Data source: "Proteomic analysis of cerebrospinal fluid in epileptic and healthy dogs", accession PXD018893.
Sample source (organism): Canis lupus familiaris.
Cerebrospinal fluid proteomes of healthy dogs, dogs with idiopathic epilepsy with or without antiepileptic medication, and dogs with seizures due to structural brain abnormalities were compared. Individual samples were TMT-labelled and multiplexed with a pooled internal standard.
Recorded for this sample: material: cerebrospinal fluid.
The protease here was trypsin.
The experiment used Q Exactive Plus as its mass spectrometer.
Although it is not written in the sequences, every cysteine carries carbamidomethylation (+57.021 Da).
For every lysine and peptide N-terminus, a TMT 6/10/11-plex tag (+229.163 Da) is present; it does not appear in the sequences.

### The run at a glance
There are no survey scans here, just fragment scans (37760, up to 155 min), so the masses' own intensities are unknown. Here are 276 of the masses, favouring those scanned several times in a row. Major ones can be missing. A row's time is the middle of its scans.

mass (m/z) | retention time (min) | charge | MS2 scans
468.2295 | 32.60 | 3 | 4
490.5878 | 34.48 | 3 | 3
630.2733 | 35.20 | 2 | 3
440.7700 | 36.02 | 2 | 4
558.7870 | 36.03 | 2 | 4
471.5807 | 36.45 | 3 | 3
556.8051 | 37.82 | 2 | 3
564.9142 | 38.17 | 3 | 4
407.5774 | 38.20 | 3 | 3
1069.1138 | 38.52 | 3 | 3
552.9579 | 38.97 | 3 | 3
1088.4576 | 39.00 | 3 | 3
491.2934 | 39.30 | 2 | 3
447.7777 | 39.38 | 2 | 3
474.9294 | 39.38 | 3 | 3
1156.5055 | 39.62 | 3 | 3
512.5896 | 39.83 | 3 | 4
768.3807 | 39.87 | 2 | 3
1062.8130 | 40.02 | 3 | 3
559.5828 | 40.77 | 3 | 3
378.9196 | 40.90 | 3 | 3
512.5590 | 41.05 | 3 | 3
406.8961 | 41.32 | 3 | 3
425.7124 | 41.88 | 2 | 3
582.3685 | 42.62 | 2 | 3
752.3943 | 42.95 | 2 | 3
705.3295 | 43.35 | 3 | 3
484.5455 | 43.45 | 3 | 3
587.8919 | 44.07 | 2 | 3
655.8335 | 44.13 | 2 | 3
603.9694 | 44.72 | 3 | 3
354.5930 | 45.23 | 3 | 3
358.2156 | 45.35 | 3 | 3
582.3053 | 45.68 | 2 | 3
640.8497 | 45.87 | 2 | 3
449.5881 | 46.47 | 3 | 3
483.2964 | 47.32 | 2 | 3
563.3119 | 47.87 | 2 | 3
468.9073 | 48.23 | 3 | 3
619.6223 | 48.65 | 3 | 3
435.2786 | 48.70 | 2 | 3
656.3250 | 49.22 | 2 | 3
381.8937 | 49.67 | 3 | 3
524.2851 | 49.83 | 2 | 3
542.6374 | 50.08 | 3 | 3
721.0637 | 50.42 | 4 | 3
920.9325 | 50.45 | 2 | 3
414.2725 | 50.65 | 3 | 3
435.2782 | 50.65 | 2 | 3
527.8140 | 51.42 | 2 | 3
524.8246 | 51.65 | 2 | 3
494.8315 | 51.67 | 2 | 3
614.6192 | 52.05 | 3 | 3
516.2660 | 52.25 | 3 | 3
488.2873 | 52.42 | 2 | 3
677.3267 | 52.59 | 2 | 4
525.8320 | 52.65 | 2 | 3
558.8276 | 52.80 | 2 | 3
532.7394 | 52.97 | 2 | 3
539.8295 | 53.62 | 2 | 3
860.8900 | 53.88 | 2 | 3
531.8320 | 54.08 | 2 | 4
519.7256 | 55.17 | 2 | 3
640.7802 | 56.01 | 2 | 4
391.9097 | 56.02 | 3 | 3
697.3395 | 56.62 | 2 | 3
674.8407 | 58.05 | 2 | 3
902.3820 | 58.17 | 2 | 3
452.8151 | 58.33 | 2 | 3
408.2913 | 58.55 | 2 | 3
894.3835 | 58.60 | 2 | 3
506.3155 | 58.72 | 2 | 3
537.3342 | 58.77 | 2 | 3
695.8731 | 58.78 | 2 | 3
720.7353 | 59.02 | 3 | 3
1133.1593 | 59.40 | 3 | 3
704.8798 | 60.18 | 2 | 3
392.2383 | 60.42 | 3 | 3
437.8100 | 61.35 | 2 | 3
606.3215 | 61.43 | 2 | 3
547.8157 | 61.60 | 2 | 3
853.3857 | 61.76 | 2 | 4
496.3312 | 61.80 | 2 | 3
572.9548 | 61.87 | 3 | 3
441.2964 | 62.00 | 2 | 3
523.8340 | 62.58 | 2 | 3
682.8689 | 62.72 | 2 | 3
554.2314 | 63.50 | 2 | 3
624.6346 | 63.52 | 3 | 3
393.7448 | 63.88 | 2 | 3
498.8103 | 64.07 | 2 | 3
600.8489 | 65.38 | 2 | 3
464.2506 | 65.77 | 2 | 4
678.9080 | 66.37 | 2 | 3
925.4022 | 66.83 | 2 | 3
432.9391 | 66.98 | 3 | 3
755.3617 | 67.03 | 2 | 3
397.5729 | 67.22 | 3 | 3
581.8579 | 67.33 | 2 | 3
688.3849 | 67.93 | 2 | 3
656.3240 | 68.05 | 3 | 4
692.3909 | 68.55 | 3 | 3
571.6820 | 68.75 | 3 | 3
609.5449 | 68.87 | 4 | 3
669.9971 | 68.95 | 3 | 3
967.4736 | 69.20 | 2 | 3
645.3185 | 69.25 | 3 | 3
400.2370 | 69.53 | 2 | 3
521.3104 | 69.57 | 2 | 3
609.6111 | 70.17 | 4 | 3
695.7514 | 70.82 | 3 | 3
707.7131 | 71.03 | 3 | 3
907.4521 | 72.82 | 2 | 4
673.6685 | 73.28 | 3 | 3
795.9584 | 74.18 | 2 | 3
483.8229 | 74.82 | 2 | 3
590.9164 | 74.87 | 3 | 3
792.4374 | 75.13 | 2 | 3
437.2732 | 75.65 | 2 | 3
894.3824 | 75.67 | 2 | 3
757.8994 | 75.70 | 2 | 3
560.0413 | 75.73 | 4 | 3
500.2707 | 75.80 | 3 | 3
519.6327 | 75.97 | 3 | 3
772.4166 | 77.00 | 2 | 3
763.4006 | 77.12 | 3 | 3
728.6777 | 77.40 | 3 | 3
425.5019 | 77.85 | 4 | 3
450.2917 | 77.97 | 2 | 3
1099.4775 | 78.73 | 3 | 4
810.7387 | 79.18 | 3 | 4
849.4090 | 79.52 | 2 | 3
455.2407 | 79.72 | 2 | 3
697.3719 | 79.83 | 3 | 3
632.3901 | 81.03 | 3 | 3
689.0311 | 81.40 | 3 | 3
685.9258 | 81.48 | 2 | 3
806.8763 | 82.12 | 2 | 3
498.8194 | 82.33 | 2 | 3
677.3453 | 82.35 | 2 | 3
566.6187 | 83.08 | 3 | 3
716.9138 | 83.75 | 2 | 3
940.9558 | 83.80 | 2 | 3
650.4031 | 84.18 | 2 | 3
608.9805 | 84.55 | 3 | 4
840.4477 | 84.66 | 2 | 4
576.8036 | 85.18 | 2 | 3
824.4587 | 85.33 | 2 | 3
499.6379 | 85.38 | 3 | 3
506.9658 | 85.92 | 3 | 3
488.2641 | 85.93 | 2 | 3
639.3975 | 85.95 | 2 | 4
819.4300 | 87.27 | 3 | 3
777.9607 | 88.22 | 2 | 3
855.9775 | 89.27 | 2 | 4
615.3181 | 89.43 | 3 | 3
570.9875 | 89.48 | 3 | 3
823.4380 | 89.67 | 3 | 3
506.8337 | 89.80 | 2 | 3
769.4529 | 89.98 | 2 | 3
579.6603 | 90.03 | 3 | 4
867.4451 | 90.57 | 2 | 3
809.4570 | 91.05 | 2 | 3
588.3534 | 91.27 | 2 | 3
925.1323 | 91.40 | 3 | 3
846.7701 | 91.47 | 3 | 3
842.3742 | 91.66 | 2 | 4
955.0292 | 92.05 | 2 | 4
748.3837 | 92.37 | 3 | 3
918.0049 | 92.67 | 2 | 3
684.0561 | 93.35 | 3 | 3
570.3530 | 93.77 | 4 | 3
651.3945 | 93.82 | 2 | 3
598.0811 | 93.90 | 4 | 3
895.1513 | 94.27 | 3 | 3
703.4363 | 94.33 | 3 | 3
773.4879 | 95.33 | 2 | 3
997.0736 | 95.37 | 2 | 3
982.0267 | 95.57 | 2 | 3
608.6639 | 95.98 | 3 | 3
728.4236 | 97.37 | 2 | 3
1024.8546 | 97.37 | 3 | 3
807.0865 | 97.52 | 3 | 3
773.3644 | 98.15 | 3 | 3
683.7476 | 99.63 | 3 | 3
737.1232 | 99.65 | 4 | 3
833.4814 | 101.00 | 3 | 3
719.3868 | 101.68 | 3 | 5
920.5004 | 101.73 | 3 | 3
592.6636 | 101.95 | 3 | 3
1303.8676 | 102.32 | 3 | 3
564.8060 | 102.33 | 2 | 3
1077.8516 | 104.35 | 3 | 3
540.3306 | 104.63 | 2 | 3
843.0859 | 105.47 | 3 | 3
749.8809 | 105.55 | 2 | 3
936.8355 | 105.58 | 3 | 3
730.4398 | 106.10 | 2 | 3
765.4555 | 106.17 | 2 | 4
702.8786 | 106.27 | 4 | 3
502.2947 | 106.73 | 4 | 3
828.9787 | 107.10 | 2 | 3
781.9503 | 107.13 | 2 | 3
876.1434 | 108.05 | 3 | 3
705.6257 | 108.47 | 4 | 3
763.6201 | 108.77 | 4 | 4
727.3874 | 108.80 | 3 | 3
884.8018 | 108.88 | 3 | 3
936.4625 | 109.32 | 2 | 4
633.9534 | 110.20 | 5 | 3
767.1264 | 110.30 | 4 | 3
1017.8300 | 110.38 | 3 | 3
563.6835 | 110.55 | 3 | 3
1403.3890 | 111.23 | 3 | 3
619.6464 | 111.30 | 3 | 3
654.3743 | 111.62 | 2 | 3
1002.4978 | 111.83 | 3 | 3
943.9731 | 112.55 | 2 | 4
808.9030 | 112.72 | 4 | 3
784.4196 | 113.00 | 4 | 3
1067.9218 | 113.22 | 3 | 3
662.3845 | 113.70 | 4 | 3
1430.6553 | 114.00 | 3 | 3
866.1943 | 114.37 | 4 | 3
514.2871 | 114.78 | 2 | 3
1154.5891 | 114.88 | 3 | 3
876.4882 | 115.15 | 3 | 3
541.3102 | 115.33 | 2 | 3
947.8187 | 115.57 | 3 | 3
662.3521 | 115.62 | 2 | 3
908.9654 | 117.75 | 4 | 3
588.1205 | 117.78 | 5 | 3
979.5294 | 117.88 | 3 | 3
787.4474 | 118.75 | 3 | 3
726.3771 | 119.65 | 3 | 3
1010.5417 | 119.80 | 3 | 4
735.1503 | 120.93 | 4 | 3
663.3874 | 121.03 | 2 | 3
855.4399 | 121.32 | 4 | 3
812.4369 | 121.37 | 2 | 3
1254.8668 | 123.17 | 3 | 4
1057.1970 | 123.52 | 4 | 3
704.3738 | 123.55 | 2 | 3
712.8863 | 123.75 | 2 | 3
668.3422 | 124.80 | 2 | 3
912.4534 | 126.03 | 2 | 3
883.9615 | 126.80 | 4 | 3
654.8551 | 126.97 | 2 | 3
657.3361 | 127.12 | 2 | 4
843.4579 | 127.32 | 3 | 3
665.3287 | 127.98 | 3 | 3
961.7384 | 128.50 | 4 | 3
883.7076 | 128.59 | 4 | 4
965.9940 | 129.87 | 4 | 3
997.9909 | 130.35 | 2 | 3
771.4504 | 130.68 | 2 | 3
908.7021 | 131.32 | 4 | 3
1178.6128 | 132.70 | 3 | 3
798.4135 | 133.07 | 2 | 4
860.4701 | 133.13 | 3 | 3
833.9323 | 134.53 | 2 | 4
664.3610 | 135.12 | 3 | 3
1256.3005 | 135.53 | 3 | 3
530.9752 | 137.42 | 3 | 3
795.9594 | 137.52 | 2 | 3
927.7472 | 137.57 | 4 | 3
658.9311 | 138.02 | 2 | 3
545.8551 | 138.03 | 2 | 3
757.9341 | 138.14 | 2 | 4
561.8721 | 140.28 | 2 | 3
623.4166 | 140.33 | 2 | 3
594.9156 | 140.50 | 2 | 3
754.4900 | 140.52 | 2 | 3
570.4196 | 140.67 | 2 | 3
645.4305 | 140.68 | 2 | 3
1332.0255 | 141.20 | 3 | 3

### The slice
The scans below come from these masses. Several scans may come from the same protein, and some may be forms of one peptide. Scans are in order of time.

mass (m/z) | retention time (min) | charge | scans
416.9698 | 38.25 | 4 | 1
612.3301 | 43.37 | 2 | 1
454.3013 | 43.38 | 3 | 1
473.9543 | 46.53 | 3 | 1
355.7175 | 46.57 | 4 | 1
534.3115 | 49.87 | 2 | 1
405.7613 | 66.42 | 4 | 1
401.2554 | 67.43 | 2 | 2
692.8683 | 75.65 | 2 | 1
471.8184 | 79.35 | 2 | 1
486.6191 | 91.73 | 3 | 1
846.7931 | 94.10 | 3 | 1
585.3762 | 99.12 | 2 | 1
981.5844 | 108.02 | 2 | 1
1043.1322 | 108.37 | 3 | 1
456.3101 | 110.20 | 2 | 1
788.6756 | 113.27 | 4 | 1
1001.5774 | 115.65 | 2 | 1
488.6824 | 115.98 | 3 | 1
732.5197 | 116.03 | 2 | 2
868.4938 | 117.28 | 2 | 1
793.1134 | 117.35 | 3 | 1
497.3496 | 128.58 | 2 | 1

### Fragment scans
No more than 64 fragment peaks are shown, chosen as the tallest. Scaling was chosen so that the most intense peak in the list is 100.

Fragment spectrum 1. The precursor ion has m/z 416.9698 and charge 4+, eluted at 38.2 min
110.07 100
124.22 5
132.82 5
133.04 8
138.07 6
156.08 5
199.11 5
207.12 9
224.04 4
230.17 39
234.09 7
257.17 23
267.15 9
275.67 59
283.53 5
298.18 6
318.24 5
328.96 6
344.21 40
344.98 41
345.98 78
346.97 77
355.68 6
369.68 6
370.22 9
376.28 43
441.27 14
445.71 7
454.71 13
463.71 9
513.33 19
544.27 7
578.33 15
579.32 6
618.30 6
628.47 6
Assignment: NPHCTSPEHK, 0.99
Fragment assignments:
ion	m/z
Imm-H	110.07
Imm-C(cam)	133.04
intact tag	230.17
y2++	257.17
b1	344.21
b4++	369.68
y4++	370.22
y1	376.28
b2	441.27
b6-H2O++	454.71
b6++	463.71
y2	513.33
y7++	544.27
b3	578.33

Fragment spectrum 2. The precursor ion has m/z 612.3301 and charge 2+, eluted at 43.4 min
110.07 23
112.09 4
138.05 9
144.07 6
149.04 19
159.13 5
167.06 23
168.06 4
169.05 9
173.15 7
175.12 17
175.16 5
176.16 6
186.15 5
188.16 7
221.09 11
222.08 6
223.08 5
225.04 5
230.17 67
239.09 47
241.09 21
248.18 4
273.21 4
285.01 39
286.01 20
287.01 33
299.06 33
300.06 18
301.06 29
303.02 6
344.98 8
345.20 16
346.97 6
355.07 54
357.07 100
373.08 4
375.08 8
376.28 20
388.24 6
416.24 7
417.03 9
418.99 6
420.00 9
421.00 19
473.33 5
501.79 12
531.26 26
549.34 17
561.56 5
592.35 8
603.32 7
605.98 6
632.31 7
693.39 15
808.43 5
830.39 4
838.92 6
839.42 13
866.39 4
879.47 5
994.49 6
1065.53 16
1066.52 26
Assignment: DADTSEK, 0.90
Fragment assignments:
ion	m/z
intact tag	230.17
b1	345.20
y1	376.28
a2	388.24
b2	416.24
b3	531.26
y3	592.35
p-H2O++	603.32
b4	632.31
y4	693.39
y5	808.43

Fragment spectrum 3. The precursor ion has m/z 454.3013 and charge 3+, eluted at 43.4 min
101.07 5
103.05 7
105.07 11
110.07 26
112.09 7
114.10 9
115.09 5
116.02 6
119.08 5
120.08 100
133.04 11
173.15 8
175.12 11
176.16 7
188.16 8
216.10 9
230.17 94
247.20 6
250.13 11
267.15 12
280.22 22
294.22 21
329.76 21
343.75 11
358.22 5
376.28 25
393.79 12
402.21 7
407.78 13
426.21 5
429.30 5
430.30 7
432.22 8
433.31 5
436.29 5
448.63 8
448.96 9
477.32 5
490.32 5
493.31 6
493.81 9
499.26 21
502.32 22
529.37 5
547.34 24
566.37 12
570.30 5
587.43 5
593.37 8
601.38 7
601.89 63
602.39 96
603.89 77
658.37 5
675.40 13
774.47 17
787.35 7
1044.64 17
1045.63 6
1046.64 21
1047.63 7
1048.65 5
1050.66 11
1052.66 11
Assignment: KVNAGGK, 0.30; another sequence or form, 0.70
Fragment assignments:
ion	m/z
intact tag	230.17
b1++	294.22
b2++	343.75
y1	376.28
b4++	436.29
p-NH3+++	448.63
p-NH3+++ isotope	448.96
y3	490.32
b6++	493.31
b1	587.43
y5-NH3	658.37
y5	675.40
y6	774.47

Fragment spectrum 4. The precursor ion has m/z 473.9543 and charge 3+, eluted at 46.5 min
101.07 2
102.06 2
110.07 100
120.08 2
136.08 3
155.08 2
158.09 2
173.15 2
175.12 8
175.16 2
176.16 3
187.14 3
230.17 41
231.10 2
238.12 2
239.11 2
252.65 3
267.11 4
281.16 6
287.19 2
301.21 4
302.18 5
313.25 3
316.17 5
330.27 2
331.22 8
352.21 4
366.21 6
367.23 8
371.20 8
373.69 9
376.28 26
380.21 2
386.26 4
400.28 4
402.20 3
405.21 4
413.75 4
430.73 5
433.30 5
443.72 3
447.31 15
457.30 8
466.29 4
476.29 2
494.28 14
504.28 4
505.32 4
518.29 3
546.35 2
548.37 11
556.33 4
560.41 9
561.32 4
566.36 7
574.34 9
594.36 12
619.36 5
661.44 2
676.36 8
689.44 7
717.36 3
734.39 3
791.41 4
Assignment: HHGPTITAK, 0.99
Fragment assignments:
ion	m/z
Imm-H	110.07
int(GP)	155.08
intact tag	230.17
b2++	252.65
b3++	281.16
b1	367.23
b5-H2O++	371.20
y1	376.28
b5++	380.21
y2	447.31
a2	476.29
b2	504.28
y4	661.44

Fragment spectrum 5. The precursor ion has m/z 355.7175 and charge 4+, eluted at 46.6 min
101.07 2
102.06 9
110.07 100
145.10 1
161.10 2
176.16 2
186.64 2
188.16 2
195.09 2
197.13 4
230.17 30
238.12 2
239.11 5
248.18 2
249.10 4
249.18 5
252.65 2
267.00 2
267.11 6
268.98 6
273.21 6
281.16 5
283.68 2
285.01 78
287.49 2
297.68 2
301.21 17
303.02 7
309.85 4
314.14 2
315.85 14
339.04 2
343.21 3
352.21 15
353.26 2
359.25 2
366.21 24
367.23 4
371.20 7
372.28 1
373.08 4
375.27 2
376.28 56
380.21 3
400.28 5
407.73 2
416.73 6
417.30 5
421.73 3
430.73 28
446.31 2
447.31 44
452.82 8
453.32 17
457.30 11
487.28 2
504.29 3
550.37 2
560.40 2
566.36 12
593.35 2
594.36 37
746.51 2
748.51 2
The same neutral mass as scan 4, in a different charge state and at about the same time. The peaks in common include scan 4's b1, b2, b2++, b3++, b5++, y1 and y2.
Assignment: HHGPTITAK, 0.85; HHGPTTIAK, 0.10
The peaks leave doubt about the order of one residue pair.
Fragment assignments, assuming the first:
ion	m/z
Imm-H	110.07
intact tag	230.17
b2++	252.65
b3++	281.16
y1-NH3	359.25
b1	367.23
b5-H2O++	371.20
y1	376.28
b5++	380.21
y2	447.31
b7++	487.28
b2	504.29

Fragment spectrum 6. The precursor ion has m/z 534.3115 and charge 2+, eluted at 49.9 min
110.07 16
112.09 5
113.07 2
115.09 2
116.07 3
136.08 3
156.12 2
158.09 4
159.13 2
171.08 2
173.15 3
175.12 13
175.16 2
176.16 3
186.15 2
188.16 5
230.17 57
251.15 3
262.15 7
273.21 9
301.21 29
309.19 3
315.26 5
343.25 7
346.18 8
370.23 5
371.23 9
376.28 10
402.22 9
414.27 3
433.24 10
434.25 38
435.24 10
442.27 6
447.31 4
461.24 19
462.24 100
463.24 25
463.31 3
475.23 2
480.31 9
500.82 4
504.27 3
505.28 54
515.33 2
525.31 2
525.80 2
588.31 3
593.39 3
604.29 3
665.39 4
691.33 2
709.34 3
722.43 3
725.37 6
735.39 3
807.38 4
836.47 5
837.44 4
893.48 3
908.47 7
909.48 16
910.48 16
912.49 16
Assignment: LHLEGNR, 0.90
Fragment assignments:
ion	m/z
Imm-H	110.07
Imm-R-NH3	112.09
y1-NH3	158.09
y1	175.12
intact tag	230.17
a1	315.26
b1	343.25
y3	346.18
y4	475.23
b2	480.31
p-H2O++	525.31
p-NH3++	525.80
y5	588.31
b3	593.39
b4	722.43
y6	725.37

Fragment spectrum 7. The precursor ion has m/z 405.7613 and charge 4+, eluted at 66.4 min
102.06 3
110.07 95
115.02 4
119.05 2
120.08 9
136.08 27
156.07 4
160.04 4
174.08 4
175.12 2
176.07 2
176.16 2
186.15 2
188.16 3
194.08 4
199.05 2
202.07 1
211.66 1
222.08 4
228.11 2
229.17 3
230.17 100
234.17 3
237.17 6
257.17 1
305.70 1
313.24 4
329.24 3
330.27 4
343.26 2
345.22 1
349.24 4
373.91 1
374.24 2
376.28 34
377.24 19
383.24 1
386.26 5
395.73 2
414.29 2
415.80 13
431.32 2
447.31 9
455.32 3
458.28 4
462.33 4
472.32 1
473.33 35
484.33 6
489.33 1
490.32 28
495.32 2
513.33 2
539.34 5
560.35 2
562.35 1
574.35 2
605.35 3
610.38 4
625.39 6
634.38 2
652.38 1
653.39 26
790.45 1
Assignment: FLYHKPK, 0.99
Fragment assignments:
ion	m/z
Imm-H	110.07
Imm-F	120.08
Imm-Y	136.08
intact tag	230.17
y2++	237.17
a1	349.24
y1	376.28
b1	377.24
b5+++	383.24
b4++	395.73
y3++	415.80
y2-H2O	455.32
a2	462.33
y2	473.33
y4++	484.33
b2	490.32
int(HK)	495.32
b5++	574.35
a3	625.39
b3	653.39

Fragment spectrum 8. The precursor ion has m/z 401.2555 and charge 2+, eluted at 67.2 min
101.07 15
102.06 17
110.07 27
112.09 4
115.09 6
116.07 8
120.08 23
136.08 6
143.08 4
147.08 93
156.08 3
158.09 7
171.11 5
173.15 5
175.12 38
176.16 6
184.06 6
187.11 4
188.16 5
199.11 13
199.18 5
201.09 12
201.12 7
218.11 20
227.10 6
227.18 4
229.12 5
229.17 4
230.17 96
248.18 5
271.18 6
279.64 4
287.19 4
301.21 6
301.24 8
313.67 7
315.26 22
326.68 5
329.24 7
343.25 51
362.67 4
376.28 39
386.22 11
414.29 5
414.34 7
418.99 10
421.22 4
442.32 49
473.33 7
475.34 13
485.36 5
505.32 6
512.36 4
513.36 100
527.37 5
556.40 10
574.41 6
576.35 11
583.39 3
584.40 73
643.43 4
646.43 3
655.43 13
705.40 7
Assignment: LAAVAAG, 0.80; another sequence or form, 0.20
Fragment assignments:
ion	m/z
y2	147.08
y3	218.11
intact tag	230.17
a1	315.26
b1	343.25
b2	414.29
a4	556.40
b4	584.40
b5	655.43

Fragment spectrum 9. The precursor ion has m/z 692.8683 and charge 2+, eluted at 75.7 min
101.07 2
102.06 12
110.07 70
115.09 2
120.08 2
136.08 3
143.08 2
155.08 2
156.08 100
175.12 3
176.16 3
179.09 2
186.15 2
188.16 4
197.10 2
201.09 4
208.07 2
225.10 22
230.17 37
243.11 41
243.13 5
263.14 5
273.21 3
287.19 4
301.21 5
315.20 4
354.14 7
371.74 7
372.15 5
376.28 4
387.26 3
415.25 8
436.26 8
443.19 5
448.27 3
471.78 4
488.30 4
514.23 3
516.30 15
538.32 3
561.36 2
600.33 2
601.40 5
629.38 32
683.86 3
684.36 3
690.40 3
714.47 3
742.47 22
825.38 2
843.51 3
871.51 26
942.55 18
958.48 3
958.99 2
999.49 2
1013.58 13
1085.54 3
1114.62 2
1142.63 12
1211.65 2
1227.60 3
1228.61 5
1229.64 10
Assignment: GQTLLEAAESH, 0.99
Fragment assignments:
ion	m/z
Imm-Q	101.07
Imm-E	102.06
Imm-H	110.07
int(AA-CO)	115.09
int(AA)	143.08
y1	156.08
int(EA)	201.09
y2-H2O	225.10
intact tag	230.17
y2	243.11
int(LE)	243.13
b1	287.19
y3-H2O	354.14
y3	372.15
a2	387.26
b2	415.25
y4	443.19
a3	488.30
y5	514.23
b3	516.30
b4	629.38
p-H2O++	683.86
p-H2O++ isotope	684.36
a5	714.47
b5	742.47
a6	843.51
b6	871.51
b7	942.55
b8	1013.58
b9	1142.63
b10-H2O	1211.65
Probably mixed in: AFLECCK, charge 2, m/z 693.37; its peaks: y1 376.28, b2 448.27, b3 561.36, b4 690.40, y4 825.38, y6 1085.54

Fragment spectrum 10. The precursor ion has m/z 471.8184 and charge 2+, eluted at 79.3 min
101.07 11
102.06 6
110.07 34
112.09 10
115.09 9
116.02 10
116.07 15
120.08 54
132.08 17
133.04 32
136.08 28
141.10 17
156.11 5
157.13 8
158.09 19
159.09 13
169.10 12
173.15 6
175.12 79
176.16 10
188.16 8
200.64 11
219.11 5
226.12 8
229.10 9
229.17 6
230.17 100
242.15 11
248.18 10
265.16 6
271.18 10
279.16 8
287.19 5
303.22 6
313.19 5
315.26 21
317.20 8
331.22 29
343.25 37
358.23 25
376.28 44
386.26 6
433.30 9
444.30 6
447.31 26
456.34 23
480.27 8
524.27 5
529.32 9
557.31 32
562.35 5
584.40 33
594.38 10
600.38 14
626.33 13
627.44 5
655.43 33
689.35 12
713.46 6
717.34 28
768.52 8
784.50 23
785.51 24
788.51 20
Assignment: LLGAALR, 0.50; another sequence or form, 0.50
Fragment assignments:
ion	m/z
Imm-R-NH3	112.09
y1-NH3	158.09
y1	175.12
intact tag	230.17
int(LGA)	242.15
y2-NH3	271.18
int(LGAA)	313.19
a1	315.26
b1	343.25
b2	456.34
b4	584.40
y6	600.38
a5	627.44
b5	655.43
b6	768.52

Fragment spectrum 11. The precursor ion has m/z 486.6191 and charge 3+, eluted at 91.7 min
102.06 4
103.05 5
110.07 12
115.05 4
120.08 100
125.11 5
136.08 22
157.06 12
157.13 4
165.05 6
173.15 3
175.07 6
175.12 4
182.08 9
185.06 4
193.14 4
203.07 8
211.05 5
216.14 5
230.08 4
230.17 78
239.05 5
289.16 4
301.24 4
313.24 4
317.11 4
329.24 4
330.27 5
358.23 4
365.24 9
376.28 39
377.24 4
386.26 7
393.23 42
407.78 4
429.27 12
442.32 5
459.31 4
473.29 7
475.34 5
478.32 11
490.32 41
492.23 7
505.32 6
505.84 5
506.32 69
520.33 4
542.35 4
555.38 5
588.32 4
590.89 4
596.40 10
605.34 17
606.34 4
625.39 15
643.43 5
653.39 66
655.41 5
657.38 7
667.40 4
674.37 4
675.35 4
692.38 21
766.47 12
Assignment: YLFLSDNK, 0.99
Fragment assignments:
ion	m/z
Imm-F	120.08
Imm-Y	136.08
int(SD-CO)	175.07
int(SD-H2O)	185.06
int(SD)	203.07
int(DN)	230.08
intact tag	230.17
int(SDN)	317.11
a1	365.24
y1	376.28
b1	393.23
y2-NH3	473.29
a2	478.32
y2	490.32
b2	506.32
y3-NH3	588.32
y3	605.34
a3	625.39
b3	653.39
y4-H2O	674.37
y4-NH3	675.35
y4	692.38
b4	766.47

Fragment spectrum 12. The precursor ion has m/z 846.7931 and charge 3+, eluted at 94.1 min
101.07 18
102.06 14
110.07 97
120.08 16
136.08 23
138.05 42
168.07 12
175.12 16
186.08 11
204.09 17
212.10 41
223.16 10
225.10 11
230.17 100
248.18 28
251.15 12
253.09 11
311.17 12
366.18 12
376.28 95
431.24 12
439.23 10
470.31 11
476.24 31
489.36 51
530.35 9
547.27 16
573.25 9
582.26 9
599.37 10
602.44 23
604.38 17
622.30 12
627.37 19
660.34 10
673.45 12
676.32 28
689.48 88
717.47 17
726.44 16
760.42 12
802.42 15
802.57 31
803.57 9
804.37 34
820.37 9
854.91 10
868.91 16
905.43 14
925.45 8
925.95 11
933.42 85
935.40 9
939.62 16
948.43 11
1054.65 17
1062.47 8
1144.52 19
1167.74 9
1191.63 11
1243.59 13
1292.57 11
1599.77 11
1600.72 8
Assignment: MDAEQEPNVQLDHLSLLK, 0.99
Fragment assignments:
ion	m/z
Imm-Q	101.07
Imm-E	102.06
Imm-H	110.07
int(PN)	212.10
int(HL-CO)	223.16
int(DH-CO)	225.10
intact tag	230.17
int(HL)	251.15
int(DH)	253.09
int(PNV)	311.17
int(LDH)	366.18
y1	376.28
int(PNVQ)	439.23
y6++	470.31
b2	476.24
y2	489.36
b3	547.27
y3	602.44
b4	676.32
y4	689.48
b5	804.37
b13++	868.91
b14++	925.45
b14++ isotope	925.95
b6	933.42
y6	939.62
y7	1054.65
b8	1144.52
y8	1167.74
b9	1243.59
b12	1599.77

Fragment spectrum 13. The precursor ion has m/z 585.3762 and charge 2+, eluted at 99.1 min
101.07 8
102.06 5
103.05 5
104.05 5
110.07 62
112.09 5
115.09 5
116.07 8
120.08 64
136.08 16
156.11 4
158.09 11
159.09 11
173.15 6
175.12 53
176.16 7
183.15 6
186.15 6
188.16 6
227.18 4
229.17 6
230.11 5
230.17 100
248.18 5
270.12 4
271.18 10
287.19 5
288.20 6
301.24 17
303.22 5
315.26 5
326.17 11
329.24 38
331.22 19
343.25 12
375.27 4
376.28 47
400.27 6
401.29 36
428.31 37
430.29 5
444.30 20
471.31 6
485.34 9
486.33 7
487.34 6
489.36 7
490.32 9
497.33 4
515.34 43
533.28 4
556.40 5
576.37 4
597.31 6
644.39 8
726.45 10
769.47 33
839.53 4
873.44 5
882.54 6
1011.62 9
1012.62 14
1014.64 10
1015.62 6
Assignment: TLPLDLLR, 0.95
Fragment assignments:
ion	m/z
Imm-R-NH3	112.09
y1-NH3	158.09
y1	175.12
intact tag	230.17
y2-NH3	271.18
y2	288.20
a1	303.22
int(PLD)	326.17
b1	331.22
y3	401.29
b2	444.30
p-H2O++	576.37
y6	726.45
b5	769.47
y7	839.53
b6	882.54

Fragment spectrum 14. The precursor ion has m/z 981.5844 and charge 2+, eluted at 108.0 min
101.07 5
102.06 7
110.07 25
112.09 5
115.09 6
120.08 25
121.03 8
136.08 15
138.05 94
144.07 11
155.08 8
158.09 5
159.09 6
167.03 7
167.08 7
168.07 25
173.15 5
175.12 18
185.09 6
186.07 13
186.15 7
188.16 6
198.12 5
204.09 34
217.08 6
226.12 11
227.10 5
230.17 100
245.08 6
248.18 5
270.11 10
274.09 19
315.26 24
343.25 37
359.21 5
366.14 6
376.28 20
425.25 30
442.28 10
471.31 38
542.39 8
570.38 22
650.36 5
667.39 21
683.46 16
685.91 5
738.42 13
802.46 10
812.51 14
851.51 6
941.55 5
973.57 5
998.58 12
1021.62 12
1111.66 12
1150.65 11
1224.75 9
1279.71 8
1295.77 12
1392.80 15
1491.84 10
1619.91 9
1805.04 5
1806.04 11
Assignment: LQVLEEGLLAPQPGLR, 0.99
Fragment assignments:
ion	m/z
Imm-Q	101.07
Imm-E	102.06
Imm-R-NH3	112.09
int(PG)	155.08
y1-NH3	158.09
y1	175.12
int(PQ-CO)	198.12
int(PQ)	226.12
intact tag	230.17
a1	315.26
b1	343.25
y4-NH3	425.25
y4	442.28
b2	471.31
a3	542.39
b3	570.38
y6-NH3	650.36
y6	667.39
b4	683.46
y7	738.42
b5	812.51
y8	851.51
b6	941.55
b7	998.58
y10	1021.62
b8	1111.66
y11	1150.65
b9	1224.75
y12	1279.71
b10	1295.77
y13	1392.80
y14	1491.84
y15	1619.91

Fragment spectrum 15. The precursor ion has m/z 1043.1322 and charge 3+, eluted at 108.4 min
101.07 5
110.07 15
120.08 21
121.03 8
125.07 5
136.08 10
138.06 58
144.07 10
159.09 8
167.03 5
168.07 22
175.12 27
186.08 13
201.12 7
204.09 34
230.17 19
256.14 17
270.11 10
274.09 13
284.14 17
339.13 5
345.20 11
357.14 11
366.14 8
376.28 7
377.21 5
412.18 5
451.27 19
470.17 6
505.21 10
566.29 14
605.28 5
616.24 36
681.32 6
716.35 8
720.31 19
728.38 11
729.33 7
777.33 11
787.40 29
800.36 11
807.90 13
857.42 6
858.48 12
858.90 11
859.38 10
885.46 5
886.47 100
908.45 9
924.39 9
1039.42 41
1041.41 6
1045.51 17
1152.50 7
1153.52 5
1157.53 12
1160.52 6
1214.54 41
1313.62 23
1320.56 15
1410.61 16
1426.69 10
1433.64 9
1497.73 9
Assignment: DMEDGFDISGNPWICDHNLDDLYR at M+1, 0.99
Fragment assignments:
ion	m/z
Imm-H	110.07
Imm-F	120.08
Imm-Y	136.08
Imm-W	159.09
y1	175.12
intact tag	230.17
b1	345.20
y3	451.27
y4	566.29
b3	605.28
y5	681.32
b4	720.31
b5	777.33
y13++	858.90
y7	908.45
b6	924.39
b7	1039.42
y8	1045.51
b8	1152.50
y9	1160.52
b19-H2O++	1214.54
y10	1320.56
b11	1410.61
y11	1433.64

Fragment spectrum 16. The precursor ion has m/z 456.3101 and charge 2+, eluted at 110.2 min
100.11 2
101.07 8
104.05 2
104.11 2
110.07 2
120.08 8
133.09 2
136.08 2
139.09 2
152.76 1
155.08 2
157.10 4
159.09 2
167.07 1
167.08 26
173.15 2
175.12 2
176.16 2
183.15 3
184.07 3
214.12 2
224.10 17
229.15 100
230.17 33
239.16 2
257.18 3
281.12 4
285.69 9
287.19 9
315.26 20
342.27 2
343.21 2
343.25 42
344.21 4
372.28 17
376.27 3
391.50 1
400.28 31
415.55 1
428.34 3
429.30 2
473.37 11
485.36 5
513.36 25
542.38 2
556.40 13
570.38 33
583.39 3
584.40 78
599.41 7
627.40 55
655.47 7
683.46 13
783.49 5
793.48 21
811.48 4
Assignment: AVLAVPL, 0.75; another sequence or form, 0.25
Fragment assignments:
ion	m/z
y2	229.15
intact tag	230.17
a2	372.28
b2	400.28
a3	485.36
b3	513.36
a4	556.40
b4	584.40
a5	655.47
b5	683.46

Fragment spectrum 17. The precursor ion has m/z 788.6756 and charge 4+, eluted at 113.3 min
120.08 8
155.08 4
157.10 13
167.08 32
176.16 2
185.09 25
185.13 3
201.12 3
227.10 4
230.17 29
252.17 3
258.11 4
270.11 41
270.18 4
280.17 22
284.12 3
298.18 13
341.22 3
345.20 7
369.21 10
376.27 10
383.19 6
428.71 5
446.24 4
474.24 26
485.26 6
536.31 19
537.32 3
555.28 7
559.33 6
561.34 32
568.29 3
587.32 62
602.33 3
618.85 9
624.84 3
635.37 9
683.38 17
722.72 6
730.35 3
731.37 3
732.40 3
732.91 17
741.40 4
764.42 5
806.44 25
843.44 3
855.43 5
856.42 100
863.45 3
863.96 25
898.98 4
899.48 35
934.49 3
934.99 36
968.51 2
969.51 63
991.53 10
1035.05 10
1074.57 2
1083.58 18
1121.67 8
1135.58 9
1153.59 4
Assignment: TARDAGTTAPAGTPLLSADAPAAQTPLTQR at M+2, 0.40; TARDAGTTAPAGTPLLSADAPAAQ[Deamidated]TPLTQR at M+1, 0.05; TARDAGTTAPAGTPLLSADAPAAQTPLTQ[Deamidated]R at M+1, 0.05; another sequence or form, 0.50
The extra dalton could be deamidation or an isotope peak.
Fragment assignments, assuming the first:
ion	m/z
intact tag	230.17
y9-NH3	968.51
y9-NH3 isotope	969.51
b9	1074.57

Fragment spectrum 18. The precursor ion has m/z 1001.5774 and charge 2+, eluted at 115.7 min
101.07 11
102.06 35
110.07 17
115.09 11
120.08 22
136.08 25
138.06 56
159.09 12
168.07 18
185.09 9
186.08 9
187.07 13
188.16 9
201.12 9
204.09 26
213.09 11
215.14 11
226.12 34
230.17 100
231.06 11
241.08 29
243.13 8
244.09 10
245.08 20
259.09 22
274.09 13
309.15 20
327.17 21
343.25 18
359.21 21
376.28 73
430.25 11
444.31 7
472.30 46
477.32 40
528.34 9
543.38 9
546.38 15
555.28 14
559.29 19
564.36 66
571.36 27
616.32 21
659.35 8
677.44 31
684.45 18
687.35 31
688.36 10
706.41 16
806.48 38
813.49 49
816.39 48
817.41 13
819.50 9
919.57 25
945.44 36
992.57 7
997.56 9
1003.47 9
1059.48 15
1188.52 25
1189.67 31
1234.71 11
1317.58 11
Assignment: LEVLEPSWLCGLK, 0.99
Fragment assignments:
ion	m/z
Imm-E	102.06
Imm-W	159.09
intact tag	230.17
b1	343.25
y1	376.28
a2	444.31
b2	472.30
a3	543.38
y3	546.38
b3	571.36
b4	684.45
y4	706.41
b5	813.49
y5	819.50
p-H2O++	992.57
b7	997.56
y8	1189.67

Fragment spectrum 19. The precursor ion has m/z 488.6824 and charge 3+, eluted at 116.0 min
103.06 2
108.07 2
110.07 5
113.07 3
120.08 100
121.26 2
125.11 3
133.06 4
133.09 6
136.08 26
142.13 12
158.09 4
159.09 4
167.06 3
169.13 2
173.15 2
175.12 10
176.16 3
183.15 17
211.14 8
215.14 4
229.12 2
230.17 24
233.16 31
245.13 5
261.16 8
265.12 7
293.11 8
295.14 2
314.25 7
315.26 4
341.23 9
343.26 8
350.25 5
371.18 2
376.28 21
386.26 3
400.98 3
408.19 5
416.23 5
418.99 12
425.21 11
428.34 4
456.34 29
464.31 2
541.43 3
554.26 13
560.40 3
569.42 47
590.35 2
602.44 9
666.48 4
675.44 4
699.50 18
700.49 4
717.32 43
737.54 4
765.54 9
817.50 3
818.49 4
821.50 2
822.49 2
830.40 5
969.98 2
Assignment: LLLPVPLLK, 0.99
Fragment assignments:
ion	m/z
intact tag	230.17
a1	315.26
b1	343.26
y4++	350.25
y1	376.28
a2	428.34
b2	456.34
a3	541.43
b3	569.42
y3	602.44
b4	666.48
y4	699.50
a5	737.54
b5	765.54

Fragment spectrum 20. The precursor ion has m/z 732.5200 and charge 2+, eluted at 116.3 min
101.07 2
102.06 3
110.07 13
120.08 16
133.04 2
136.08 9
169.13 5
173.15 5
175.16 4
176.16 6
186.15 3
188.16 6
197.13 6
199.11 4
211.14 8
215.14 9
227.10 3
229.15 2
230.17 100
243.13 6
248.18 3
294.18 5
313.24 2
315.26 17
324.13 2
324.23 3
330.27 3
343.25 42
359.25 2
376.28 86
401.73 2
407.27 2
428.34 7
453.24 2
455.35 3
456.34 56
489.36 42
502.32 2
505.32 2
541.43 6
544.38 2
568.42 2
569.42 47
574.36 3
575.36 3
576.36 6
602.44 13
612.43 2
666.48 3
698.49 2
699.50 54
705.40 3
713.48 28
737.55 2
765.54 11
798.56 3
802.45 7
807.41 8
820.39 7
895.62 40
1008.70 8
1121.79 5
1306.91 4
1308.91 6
Same neutral mass as scan 19, in a different charge state and at about the same time. Recurring here: scan 19's b1, b2, b3, b4, b5, y1, y3 and y4.
Assignment: LLLPVPLLK, 0.99
Fragment assignments:
ion	m/z
int(PV-CO)	169.13
int(PV)	197.13
int(LP)	211.14
intact tag	230.17
int(PVP)	294.18
a1	315.26
int(LLP)	324.23
b1	343.25
y1-NH3	359.25
y1	376.28
int(LPVP)	407.27
a2	428.34
b2	456.34
y2	489.36
a3	541.43
b3	569.42
y3	602.44
b4	666.48
y4	699.50
a5	737.55
b5	765.54
y5	798.56
y6	895.62
y7	1008.70
y8	1121.79

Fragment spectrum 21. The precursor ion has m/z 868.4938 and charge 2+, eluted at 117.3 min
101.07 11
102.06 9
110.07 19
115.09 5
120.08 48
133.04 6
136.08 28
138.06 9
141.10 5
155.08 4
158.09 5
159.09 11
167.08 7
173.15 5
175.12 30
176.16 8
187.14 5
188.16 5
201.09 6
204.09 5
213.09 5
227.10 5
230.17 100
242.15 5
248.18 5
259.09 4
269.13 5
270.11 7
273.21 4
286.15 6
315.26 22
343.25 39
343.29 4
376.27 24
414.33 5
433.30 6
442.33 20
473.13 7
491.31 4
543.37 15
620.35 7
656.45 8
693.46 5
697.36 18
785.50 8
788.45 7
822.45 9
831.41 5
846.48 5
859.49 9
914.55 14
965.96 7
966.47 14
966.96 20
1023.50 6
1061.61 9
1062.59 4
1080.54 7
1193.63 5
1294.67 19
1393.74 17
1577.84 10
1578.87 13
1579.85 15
Assignment: LVTLEEFLASTQR, 0.99
Fragment assignments:
ion	m/z
Imm-Q	101.07
Imm-E	102.06
Imm-F	120.08
y1-NH3	158.09
y1	175.12
intact tag	230.17
int(EE)	259.09
y2-NH3	286.15
a1	315.26
b1	343.25
a2	414.33
b2	442.33
b3	543.37
b4	656.45
y12++	697.36
b5	785.50
y7	822.45
p-H2O++	859.49
b6	914.55
b7	1061.61
y9	1080.54
y10	1193.63
y11	1294.67
y12	1393.74

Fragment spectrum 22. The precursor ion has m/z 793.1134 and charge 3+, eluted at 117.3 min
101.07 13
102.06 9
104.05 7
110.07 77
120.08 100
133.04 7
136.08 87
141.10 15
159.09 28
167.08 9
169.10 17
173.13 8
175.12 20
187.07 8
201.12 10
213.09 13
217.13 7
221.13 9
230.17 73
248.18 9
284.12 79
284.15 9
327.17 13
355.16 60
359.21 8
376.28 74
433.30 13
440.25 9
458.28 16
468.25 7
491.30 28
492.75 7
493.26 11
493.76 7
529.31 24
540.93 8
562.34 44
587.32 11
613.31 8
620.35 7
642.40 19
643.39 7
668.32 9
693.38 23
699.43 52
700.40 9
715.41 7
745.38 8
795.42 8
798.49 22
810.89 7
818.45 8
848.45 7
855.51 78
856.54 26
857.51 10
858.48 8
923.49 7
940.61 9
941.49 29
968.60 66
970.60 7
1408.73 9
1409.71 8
Assignment: EVALGVGIPADAIFTMADK at M+1, 0.99
Fragment assignments:
ion	m/z
Imm-E	102.06
Imm-M	104.05
Imm-F	120.08
int(PA-CO)	141.10
int(PA)	169.10
int(AD)	187.07
intact tag	230.17
int(PAD)	284.12
int(PADA)	355.16
b1	359.21
y1	376.28
b2	458.28
int(PADAI)	468.25
y2	491.30
b3	529.31
y3	562.34
b4	642.40
y4	693.38
b5	699.43
b6	798.49
b7	855.51
y6-H2O	923.49
b8	968.60
y11	1408.73

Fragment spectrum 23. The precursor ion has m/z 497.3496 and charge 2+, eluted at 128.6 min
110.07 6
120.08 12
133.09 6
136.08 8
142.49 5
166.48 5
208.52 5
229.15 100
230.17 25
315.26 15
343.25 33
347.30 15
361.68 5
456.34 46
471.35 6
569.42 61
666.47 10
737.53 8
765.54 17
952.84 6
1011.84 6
Relative to scan 19, this peptide measures about 470.34 Da lighter. The peaks in common include scan 19's b1, b2, b3, b4 and b5. Shifted by that mass: that scan's y4 to 229.15 (y2 here).
Assignment: LLLPVPL, 0.98
Fragment assignments:
ion	m/z
y2	229.15
a1	315.26
b1	343.25
b2	456.34
b3	569.42
b4	666.47
b5	765.54

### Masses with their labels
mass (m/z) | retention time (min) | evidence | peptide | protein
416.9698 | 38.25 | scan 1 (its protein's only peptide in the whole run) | NPHCTSPEHK | LRP1 (rests on one peptide)
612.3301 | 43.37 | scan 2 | DADTSEK | NUCB1
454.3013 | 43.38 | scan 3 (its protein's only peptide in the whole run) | KVNAGGK (only a guess) | 60S ribosomal protein L6 (A0A8C0PVB3), if the peptide is right (rests on one peptide)
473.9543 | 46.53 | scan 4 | HHGPTITAK | AMBP
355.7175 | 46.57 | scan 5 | HHGPTITAK | AMBP
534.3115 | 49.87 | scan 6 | LHLEGNR | LRG1
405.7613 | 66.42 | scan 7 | FLYHKPK | AMBP
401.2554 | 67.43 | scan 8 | LAAVAAG (uncertain) | LRG1, if the peptide is right
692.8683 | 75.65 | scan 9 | GQTLLEAAESH | LRG1
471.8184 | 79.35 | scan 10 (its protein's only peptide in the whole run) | LLGAALR (uncertain) | ENTREP2, if the peptide is right (rests on one peptide)
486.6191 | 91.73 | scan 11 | YLFLSDNK | LRG1
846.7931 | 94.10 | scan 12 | MDAEQEPNVQLDHLSLLK | NUCB1
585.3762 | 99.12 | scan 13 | TLPLDLLR | LRG1
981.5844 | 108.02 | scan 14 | LQVLEEGLLAPQPGLR | LRG1
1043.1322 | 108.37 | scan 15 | DMEDGFDISGNPWICDHNLDDLYR at M+1 | LRG1
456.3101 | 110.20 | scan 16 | AVLAVPL (uncertain) | NUCB1, if the peptide is right
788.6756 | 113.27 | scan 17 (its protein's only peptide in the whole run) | TARDAGTTAPAGTPLLSADAPAAQTPLTQR at M+2 (only a guess) | ENTREP2, if the peptide is right (rests on one peptide)
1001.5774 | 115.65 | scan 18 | LEVLEPSWLCGLK | LRG1
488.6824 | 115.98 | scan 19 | LLLPVPLLK | LRG1
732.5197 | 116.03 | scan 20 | LLLPVPLLK | LRG1
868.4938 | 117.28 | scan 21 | LVTLEEFLASTQR | NUCB1
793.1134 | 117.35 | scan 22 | EVALGVGIPADAIFTMADK at M+1 | AMBP
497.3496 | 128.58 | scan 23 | LLLPVPL | LRG1

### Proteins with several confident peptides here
- Scans 2, 12 and 21: 3 peptides of Nucleobindin-1 (NUCB1, A0A8C0PVG8). These scans cover residues 116-133, 308-320 and 434-440 of its 457 residues. Scan 16 may belong here too.
- Scans 4, 5, 7 and 22: 3 peptides of Protein AMBP (AMBP, A0A8P0N689). These scans cover residues 107-113, 141-149 and 167-185 of its 523 residues.
- Scans 6, 9, 11, 13, 14, 15, 18, 19, 20 and 23: 9 peptides of Leucine rich alpha-2-glycoprotein 1 (LRG1, A0A8I3NTN1). These scans cover residues 118-126, 159-171, 209-216, 224-254, 296-319 and 344-354 of its 354 residues. Scan 8 may belong here too.